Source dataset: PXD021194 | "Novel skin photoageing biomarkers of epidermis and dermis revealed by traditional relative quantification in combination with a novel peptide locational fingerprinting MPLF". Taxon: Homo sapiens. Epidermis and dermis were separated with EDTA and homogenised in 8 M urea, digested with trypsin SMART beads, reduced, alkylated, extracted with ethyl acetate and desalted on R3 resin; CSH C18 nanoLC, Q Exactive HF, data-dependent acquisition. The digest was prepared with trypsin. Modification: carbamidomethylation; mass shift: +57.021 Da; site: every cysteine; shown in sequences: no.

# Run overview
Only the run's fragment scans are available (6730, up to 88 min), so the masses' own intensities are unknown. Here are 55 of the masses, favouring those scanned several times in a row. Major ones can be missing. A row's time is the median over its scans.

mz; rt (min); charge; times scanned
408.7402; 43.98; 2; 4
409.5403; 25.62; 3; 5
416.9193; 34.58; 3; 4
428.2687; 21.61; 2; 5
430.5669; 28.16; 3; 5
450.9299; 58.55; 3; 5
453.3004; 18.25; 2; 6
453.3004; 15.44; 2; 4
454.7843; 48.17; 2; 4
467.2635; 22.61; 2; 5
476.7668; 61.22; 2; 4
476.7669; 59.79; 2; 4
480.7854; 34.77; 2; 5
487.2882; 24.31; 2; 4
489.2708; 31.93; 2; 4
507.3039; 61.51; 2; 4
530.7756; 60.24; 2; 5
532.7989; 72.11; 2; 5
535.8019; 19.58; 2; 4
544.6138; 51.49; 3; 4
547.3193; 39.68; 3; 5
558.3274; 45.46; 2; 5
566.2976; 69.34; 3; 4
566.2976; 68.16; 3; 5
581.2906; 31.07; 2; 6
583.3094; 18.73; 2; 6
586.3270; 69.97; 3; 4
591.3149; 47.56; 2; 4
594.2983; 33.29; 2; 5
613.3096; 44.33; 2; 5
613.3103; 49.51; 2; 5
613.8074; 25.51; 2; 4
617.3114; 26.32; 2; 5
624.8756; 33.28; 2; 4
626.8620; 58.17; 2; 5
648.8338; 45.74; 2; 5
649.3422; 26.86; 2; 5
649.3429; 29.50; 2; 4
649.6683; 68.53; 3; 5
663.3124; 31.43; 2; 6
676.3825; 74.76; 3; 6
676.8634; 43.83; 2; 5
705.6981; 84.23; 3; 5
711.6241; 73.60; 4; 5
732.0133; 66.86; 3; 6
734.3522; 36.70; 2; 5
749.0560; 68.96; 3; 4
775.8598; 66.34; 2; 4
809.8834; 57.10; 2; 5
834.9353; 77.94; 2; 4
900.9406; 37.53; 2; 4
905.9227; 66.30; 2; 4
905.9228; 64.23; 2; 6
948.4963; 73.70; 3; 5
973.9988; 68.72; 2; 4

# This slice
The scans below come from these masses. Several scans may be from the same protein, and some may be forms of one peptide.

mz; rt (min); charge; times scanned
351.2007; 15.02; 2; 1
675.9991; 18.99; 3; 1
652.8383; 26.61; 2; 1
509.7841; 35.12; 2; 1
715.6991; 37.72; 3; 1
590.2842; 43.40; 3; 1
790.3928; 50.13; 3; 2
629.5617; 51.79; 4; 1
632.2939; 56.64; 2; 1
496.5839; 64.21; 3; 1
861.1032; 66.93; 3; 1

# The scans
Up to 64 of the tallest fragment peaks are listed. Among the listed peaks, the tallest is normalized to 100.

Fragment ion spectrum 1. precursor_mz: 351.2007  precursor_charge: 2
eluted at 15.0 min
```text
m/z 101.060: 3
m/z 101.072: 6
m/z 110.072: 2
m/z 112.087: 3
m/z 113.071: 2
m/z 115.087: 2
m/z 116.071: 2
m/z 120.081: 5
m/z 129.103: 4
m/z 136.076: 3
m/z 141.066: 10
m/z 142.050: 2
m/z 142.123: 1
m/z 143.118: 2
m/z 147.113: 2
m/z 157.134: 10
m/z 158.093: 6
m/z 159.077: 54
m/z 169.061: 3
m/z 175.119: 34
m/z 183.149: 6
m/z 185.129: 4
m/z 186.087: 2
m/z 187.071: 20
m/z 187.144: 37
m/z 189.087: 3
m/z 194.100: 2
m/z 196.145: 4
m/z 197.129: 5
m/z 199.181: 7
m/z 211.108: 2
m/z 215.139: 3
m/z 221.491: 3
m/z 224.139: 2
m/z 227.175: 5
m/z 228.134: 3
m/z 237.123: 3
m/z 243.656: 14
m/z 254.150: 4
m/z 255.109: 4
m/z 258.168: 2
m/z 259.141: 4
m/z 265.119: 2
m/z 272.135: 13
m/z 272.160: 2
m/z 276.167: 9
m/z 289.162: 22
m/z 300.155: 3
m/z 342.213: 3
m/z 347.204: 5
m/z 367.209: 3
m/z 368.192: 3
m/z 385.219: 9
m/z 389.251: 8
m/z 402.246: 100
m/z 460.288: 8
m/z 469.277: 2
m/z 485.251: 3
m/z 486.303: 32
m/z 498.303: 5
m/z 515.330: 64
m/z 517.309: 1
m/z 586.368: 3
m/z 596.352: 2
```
Matched peaks: 175.12 (y1) | 289.16 (y3) | 402.25 (y4) | 515.33 (y5) | 258.17 (y5 2+) | 187.07 (b2) | 300.16 (b3) | 158.09 (y1-NH3) | 272.14 (y3-NH3) | 385.22 (y4-NH3) | 498.30 (y5-NH3) | 169.06 (b2-H2O) | 159.08 (a2) | 272.16 (a3) | 199.18 (int(LL-CO)) | 227.18 (int(LL)) | 228.13 (int(LGG)) | 112.09 (imm(R-NH3))
Sequence: EGLLGGR (moderate)

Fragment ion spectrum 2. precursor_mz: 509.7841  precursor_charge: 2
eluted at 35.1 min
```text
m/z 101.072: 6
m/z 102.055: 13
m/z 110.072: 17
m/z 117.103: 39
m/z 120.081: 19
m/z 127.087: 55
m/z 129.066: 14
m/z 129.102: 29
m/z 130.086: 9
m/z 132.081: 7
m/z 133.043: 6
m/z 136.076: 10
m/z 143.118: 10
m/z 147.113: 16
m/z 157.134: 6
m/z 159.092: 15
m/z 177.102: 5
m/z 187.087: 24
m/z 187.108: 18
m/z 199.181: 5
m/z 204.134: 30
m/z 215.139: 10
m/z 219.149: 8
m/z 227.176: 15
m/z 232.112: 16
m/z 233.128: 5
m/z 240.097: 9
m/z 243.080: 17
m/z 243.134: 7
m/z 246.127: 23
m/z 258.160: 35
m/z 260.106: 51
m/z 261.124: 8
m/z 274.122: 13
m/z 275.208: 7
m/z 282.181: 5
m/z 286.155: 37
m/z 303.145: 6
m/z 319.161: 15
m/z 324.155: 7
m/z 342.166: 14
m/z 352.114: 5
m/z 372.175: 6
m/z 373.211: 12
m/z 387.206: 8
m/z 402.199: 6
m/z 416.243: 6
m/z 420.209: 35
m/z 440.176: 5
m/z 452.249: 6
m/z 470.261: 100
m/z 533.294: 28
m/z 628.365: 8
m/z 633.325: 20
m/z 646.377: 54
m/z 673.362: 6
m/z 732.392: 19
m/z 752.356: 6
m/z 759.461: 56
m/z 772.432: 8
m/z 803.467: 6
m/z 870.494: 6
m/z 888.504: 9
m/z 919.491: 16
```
Matched peaks: 147.11 (y1) | 204.13 (y2) | 319.16 (y3) | 420.21 (y4) | 533.29 (y5) | 646.38 (y6) | 759.46 (y7) | 919.49 (y8) | 260.11 (b2) | 129.10 (y1-H2O) | 130.09 (y1-NH3) | 187.11 (y2-NH3) | 402.20 (y4-H2O) | 628.37 (y6-H2O) | 232.11 (a2) | 387.21 (int(CIL)) | 133.04 (imm(C(cam)))
Sequence: VCILITDGK (very strong)
Probable second peptide in the scan: VWVYPPEK, charge 2, m/z 509.27; its peaks: 286.16 (b2) | 373.21 (y3) | 470.26 (y4) | 633.33 (y5) | 732.39 (y6)

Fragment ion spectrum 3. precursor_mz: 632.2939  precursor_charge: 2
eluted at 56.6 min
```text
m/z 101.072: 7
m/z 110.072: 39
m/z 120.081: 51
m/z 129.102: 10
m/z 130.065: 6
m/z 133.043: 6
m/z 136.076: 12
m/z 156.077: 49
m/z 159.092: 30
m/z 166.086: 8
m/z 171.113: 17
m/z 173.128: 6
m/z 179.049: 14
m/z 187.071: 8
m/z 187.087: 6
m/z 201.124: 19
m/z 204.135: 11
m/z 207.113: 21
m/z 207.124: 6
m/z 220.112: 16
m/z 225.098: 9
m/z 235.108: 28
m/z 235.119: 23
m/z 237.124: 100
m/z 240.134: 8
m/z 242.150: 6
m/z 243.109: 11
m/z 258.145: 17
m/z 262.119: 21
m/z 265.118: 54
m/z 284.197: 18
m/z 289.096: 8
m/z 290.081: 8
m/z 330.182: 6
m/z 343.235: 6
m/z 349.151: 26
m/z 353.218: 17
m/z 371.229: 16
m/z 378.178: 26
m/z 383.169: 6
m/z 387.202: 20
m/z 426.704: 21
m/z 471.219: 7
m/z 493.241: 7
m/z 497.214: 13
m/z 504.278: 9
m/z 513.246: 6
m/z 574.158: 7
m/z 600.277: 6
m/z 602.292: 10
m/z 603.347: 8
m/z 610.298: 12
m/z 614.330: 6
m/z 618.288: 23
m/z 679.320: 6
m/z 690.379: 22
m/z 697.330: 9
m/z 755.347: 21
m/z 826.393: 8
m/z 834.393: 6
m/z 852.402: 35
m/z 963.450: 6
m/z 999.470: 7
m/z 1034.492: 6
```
Matched peaks: 963.45 (y9) | 1034.49 (y10)
Sequence: ASAAAGEAEETTR (weak)

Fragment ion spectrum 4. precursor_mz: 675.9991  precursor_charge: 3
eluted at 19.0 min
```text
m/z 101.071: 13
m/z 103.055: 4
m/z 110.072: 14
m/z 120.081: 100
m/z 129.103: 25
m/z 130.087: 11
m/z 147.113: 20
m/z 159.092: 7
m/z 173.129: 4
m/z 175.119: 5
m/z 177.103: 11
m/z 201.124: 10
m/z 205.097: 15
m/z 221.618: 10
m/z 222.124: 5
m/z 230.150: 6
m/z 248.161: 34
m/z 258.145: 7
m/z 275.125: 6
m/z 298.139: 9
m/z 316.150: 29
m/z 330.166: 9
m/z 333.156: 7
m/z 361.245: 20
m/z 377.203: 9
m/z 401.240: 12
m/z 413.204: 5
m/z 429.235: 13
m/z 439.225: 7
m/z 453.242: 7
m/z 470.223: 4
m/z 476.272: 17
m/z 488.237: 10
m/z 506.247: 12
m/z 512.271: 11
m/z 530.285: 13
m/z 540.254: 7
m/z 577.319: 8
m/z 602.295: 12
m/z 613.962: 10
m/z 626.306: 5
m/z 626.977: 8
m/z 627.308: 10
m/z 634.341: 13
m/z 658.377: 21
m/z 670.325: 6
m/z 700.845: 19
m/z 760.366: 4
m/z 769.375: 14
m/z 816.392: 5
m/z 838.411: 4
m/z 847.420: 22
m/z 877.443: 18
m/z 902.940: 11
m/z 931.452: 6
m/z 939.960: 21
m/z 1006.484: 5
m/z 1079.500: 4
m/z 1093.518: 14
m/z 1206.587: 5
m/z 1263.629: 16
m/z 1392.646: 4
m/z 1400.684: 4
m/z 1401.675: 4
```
Matched peaks: 147.11 (y1) | 377.20 (y3) | 506.25 (y4) | 634.34 (y5) | 877.44 (y7) | 439.23 (y7 2+) | 1006.48 (y8) | 1093.52 (y9) | 1263.63 (y11) | 1400.68 (y12) | 700.85 (y12 2+) | 769.38 (y13 2+) | 847.42 (y15 2+) | 939.96 (y17 2+) | 626.98 (y17 3+) | 205.10 (b2) | 333.16 (b3) | 626.31 (b6) | 1392.65 (b13) | 129.10 (y1-H2O) | 130.09 (y1-NH3) | 258.15 (y2-H2O) | 488.24 (y4-H2O) | 760.37 (y13-H2O 2+) | 838.41 (y15-H2O 2+) | 902.94 (y16-NH3 2+) | 816.39 (b15-H2O 2+) | 177.10 (a2) | 670.33 (parent-NH3 3+) | 173.13 (int(LS-CO)) | 201.12 (int(LS)) | 275.13 (int(HH)) | 330.17 (int(LSE)) | 101.07 (imm(Q)) | 110.07 (imm(H)) | 120.08 (imm(F)) | 159.09 (imm(W)) | 627.31 (y17 3+ isotope)
Sequence: FGQGVHHGLSEGWKETEK (very strong)

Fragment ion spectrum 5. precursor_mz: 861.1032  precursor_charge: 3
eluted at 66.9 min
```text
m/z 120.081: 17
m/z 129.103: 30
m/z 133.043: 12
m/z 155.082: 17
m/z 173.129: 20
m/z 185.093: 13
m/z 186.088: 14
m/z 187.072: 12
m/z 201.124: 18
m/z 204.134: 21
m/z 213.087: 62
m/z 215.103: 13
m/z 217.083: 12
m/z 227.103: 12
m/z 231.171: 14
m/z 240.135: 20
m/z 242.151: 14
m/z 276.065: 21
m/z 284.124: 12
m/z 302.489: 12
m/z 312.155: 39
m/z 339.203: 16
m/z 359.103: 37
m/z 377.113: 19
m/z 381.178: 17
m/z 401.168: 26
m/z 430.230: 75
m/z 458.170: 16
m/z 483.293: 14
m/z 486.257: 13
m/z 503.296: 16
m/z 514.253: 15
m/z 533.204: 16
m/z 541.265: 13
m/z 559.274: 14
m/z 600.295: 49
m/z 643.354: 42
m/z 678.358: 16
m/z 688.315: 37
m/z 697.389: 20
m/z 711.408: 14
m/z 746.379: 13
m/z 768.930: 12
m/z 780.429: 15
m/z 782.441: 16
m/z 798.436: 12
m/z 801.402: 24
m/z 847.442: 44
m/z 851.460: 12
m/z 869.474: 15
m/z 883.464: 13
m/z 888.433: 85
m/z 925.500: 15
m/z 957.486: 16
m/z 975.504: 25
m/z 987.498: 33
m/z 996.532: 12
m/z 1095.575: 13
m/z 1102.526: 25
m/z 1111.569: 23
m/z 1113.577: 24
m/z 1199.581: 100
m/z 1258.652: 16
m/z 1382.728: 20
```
Matched peaks: 204.13 (y2) | 430.23 (y4) | 559.27 (y5) | 688.32 (y6) | 801.40 (y7) | 888.43 (y8) | 987.50 (y9) | 1102.53 (y10) | 1199.58 (y11) | 600.30 (y11 2+) | 187.07 (b2) | 401.17 (b4) | 514.25 (b5) | 883.46 (b9) | 996.53 (b10) | 1111.57 (b11) | 1382.73 (b14) | 847.44 (b17 2+) | 129.10 (y1-H2O) | 541.27 (y5-H2O) | 486.26 (a5) | 155.08 (int(GP)) | 173.13 (int(IS-CO)) | 185.09 (int(PD-CO)) | 201.12 (int(IS)) | 213.09 (int(PD)) | 215.10 (int(DV)) | 227.10 (int(EP)) | 284.12 (int(APD)) | 312.16 (int(PDV))
Sequence: ADVDISGPKIDVTAPDVSIEEPEGK (very strong)

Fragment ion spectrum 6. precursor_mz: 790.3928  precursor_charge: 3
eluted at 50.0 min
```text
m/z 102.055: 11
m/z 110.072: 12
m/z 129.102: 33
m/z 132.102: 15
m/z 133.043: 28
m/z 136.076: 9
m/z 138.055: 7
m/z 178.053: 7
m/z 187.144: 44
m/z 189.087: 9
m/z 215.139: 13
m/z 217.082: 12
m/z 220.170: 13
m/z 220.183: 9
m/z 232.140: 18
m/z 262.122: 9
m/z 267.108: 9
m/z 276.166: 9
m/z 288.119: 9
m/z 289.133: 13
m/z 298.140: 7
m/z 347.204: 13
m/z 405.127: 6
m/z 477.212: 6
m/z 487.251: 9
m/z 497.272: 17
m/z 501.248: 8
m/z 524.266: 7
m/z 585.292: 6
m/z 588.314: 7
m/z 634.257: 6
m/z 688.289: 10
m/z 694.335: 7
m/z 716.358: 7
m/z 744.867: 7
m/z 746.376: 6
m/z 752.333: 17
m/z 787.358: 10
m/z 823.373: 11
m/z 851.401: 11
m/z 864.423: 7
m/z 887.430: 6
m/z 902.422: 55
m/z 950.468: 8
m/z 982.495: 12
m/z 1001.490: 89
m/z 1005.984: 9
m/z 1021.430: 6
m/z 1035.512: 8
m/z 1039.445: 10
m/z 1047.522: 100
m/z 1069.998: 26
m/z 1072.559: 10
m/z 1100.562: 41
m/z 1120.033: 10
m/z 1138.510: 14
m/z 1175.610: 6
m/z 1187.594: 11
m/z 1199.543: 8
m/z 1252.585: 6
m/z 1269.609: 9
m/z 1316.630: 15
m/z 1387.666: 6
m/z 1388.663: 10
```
Matched peaks: 132.10 (y1) | 497.27 (y4) | 982.50 (y8) | 1269.61 (y11) | 215.14 (b2) | 716.36 (b6) | 902.42 (b8) | 1001.49 (b9) | 501.25 (b9 2+) | 1100.56 (b10) | 1187.59 (b11) | 1316.63 (b12) | 1387.67 (b13) | 694.34 (b13 2+) | 744.87 (b14 2+) | 1070.00 (b19 2+) | 864.42 (y7-NH3) | 1252.59 (y11-NH3) | 585.29 (b11-H2O 2+) | 187.14 (a2) | 1072.56 (a10) | 189.09 (int(SE-CO)) | 217.08 (int(SE)) | 267.11 (int(HE)) | 288.12 (int(SEA)) | 102.06 (imm(E)) | 110.07 (imm(H)) | 1388.66 (b13 isotope)
Sequence: TIETRDGEVVSEATQQQHEVL (very strong)

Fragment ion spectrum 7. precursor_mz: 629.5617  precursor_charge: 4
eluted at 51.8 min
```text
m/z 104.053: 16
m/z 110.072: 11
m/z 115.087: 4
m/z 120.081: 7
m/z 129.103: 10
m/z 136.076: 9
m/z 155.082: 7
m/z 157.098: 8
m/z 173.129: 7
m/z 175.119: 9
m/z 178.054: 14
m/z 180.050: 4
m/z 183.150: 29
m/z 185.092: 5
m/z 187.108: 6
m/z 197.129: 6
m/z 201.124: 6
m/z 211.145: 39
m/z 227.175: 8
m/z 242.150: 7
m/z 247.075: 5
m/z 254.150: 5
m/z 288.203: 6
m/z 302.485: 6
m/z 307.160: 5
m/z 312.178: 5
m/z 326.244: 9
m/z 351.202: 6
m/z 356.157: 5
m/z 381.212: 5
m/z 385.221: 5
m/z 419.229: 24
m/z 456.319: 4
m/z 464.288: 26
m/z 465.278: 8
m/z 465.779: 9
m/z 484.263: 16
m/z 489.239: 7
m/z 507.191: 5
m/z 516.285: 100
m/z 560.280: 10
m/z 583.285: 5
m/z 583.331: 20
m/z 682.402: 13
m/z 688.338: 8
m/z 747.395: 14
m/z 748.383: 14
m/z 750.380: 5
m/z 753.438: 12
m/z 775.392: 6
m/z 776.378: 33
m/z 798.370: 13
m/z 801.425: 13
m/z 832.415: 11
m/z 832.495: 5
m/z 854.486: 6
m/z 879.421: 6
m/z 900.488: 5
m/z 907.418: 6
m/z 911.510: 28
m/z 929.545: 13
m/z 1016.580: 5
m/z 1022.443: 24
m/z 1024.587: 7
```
Matched peaks: 175.12 (y1) | 312.18 (y2) | 484.26 (y4) | 583.33 (y5) | 682.40 (y6) | 753.44 (y7) | 854.49 (y8) | 911.51 (y9) | 1024.59 (y10) | 747.40 (y15 2+) | 385.22 (b3) | 307.16 (b5 2+) | 776.38 (b6) | 907.42 (b7) | 1022.44 (b8) | 419.23 (y8-NH3 2+) | 748.38 (a6) | 879.42 (a7) | 356.16 (int(PSGN)) | 507.19 (int(DMPY)) | 583.29 (int(PSGNNL)) | 104.05 (imm(M)) | 110.07 (imm(H)) | 136.08 (imm(Y))
Sequence: IRDMPYMDPSGNNLGTAVVTAHR (very strong)

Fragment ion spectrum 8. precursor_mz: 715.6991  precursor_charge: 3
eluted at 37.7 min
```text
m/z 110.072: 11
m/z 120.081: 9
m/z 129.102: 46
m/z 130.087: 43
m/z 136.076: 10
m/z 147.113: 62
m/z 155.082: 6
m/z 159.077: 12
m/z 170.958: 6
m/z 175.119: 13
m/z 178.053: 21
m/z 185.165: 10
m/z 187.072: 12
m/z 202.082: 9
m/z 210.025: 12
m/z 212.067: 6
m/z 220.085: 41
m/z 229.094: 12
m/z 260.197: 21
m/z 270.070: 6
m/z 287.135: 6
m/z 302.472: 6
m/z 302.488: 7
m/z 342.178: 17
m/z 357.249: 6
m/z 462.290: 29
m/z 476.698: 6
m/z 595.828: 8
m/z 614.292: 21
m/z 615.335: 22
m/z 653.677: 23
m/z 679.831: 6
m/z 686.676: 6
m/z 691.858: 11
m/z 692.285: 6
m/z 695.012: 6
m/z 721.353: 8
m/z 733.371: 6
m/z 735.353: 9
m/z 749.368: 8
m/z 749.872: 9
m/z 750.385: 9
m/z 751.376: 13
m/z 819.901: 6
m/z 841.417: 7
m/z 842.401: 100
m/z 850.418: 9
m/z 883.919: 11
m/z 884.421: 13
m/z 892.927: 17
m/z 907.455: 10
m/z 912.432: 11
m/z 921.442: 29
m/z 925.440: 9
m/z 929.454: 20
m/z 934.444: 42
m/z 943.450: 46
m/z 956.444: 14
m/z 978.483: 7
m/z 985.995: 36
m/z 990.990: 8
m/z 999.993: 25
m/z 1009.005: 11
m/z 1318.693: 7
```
Matched peaks: 147.11 (y1) | 260.20 (y2) | 462.29 (y4) | 615.34 (y16 3+) | 653.68 (y17 3+) | 187.07 (b2) | 841.42 (b8) | 956.44 (b9) | 614.29 (b11 2+) | 735.35 (b13 2+) | 842.40 (b15 2+) | 892.93 (b16 2+) | 943.45 (b17 2+) | 999.99 (b18 2+) | 129.10 (y1-H2O) | 130.09 (y1-NH3) | 883.92 (b16-H2O 2+) | 934.44 (b17-H2O 2+) | 990.99 (b18-H2O 2+) | 159.08 (a2) | 884.42 (b16-H2O 2+ isotope)
Sequence: ADDANVVRDRDLEVDTTLK (very strong)

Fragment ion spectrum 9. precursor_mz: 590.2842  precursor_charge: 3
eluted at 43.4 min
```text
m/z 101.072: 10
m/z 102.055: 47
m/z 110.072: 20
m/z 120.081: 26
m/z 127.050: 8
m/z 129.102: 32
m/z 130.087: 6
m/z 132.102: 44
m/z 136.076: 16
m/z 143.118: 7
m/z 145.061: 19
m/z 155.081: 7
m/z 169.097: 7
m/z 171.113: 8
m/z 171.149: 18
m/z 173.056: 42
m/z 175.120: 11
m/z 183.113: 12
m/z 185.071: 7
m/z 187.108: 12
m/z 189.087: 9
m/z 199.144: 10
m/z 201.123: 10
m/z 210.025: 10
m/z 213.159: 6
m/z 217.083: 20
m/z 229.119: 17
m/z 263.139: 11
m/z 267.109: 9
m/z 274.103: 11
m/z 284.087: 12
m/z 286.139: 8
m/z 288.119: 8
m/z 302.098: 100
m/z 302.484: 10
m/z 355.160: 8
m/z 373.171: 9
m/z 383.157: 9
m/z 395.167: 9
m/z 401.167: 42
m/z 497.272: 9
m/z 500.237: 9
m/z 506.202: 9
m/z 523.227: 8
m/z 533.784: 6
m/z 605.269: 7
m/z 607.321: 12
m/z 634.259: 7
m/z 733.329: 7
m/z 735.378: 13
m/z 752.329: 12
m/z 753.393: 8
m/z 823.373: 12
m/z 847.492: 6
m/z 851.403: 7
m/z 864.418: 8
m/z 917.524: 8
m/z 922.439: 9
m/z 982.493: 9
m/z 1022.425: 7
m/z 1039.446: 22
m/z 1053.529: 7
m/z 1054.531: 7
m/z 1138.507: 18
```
Against scan 6, the neutral mass is about 600.33 Da lighter. Recurring here: that scan's y1, y4 and y8. Shifted by that mass: that scan's b8 to 302.10 (b3 here), b9 to 401.17 (b4 here), b10 to 500.24 (b5 here).
Matched peaks: 132.10 (y1) | 497.27 (y4) | 753.39 (y6) | 982.49 (y8) | 1053.53 (y9) | 173.06 (b2) | 302.10 (b3) | 401.17 (b4) | 500.24 (b5) | 213.16 (y2-H2O) | 607.32 (y5-H2O) | 735.38 (y6-H2O) | 864.42 (y7-NH3) | 284.09 (b3-H2O) | 383.16 (b4-H2O) | 145.06 (a2) | 274.10 (a3) | 373.17 (a4) | 169.10 (int(VS-H2O)) | 171.15 (int(VV-CO)) | 187.11 (int(VS)) | 189.09 (int(SE-CO)) | 199.14 (int(VV)) | 201.12 (int(EV-CO)) | 217.08 (int(SE)) | 229.12 (int(EV)) | 267.11 (int(HE)) | 286.14 (int(GEV)) | 288.12 (int(SEA)) | 395.17 (int(QHE)) | 523.23 (int(QQHE)) | 101.07 (imm(Q)) | 102.06 (imm(E)) | 110.07 (imm(H)) | 1054.53 (y9 isotope)
Sequence: DGEVVSEATQQQHEVL (very strong)

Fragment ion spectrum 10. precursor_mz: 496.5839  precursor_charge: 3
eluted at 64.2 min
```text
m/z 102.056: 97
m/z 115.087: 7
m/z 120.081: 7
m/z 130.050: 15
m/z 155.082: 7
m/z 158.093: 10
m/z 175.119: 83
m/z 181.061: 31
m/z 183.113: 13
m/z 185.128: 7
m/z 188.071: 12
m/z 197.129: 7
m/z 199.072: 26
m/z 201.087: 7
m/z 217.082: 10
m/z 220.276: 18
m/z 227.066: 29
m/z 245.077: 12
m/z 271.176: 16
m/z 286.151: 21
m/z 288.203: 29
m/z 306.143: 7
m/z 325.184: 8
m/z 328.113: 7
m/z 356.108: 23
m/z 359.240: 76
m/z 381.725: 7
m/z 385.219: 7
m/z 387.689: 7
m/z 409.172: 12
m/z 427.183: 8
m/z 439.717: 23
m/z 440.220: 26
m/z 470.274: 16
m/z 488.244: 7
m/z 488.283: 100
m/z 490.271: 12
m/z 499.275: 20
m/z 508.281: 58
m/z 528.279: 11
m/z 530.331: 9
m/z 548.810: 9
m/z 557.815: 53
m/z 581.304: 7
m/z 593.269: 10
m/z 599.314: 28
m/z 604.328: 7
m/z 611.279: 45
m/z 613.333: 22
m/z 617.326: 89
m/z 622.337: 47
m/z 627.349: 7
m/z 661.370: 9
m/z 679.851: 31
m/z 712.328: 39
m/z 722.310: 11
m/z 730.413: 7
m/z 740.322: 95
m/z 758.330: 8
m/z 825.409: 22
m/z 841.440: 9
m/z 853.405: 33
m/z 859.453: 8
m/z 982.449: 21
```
Matched peaks: 175.12 (y1) | 288.20 (y2) | 359.24 (y3) | 488.28 (y4) | 617.33 (y5) | 730.41 (y6) | 859.45 (y7) | 758.33 (b6) | 158.09 (y1-NH3) | 271.18 (y2-NH3) | 470.27 (y4-H2O) | 599.31 (y5-H2O) | 841.44 (y7-H2O) | 611.28 (b5-H2O) | 306.14 (b5-H2O 2+) | 740.32 (b6-H2O) | 853.41 (b7-H2O) | 982.45 (b8-H2O) | 185.13 (int(AL)) | 201.09 (int(EA)) | 385.22 (int(DRI)) | 528.28 (int(RIEE)) | 102.06 (imm(E))
Sequence: DDRIEELEEALR (very strong)

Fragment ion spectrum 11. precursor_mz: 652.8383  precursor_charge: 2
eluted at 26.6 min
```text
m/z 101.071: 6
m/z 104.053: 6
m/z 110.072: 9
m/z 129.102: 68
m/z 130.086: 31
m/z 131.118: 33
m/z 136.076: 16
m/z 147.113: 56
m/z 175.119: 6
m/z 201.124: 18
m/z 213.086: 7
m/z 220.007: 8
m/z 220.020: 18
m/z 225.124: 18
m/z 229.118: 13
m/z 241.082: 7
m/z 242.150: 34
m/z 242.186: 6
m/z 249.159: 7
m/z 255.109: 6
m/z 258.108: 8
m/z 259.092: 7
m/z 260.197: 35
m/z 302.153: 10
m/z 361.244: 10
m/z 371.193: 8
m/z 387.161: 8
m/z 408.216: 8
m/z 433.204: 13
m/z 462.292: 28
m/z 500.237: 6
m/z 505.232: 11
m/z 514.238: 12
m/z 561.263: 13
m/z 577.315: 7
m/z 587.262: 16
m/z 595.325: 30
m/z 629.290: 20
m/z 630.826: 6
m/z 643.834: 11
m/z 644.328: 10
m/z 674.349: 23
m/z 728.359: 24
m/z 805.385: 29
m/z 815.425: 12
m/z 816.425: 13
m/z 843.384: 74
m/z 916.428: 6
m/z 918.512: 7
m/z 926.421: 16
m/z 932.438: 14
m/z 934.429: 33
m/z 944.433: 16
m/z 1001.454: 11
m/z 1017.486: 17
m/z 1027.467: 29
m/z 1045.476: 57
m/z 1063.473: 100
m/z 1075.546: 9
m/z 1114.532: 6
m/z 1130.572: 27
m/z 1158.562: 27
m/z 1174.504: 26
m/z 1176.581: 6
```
Compared with scan 8, the neutral mass is about 840.41 Da lighter. The peaks in common include scan 8's y1, y2 and y4.
Matched peaks: 147.11 (y1) | 260.20 (y2) | 361.24 (y3) | 462.29 (y4) | 577.32 (y5) | 918.51 (y8) | 595.33 (y10 2+) | 387.16 (b3) | 629.29 (b5) | 728.36 (b6) | 843.38 (b7) | 944.43 (b8) | 1045.48 (b9) | 1158.56 (b10) | 129.10 (y1-H2O) | 130.09 (y1-NH3) | 242.19 (y2-H2O) | 255.11 (b2-NH3) | 926.42 (b8-H2O) | 1027.47 (b9-H2O) | 514.24 (b9-H2O 2+) | 1017.49 (a9) | 1130.57 (a10) | 643.83 (parent-H2O 2+) | 644.33 (parent-NH3 2+) | 201.12 (int(DL-CO)) | 229.12 (int(DL))
Sequence: DRDLEVDTTLK (very strong)

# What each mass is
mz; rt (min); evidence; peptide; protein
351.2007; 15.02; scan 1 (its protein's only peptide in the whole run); EGLLGGR (uncertain); NR0B1, if the peptide is right (rests on one peptide)
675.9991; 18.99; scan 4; FGQGVHHGLSEGWKETEK; SBSN
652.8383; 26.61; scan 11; DRDLEVDTTLK; COL1A1
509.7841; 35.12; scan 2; VCILITDGK; COL7A1
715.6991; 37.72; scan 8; ADDANVVRDRDLEVDTTLK; COL1A1
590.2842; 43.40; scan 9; DGEVVSEATQQQHEVL; DES
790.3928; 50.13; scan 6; TIETRDGEVVSEATQQQHEVL; DES
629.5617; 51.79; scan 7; IRDMPYMDPSGNNLGTAVVTAHR; COL7A1
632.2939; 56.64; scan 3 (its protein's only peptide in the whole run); ASAAAGEAEETTR (uncertain); MYPOP, if the peptide is right (rests on one peptide)
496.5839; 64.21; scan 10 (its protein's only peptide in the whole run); DDRIEELEEALR; ERC1 (rests on one peptide)
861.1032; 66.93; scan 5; ADVDISGPKIDVTAPDVSIEEPEGK; AHNAK

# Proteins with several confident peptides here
- Scans 2 and 7: 2 peptides of Collagen alpha-1(VII) chain (COL7A1, Q02388). These scans cover residues 143-151 and 1121-1143 of its 2944 residues.
- Scans 6 and 9: 2 peptides of Desmin (DES, P17661). These scans cover residues 450-470 of its 470 residues.
- Scans 8 and 11: 2 peptides of Collagen alpha-1(I) chain (COL1A1, P02452). These scans cover residues 1218-1236 of its 1464 residues.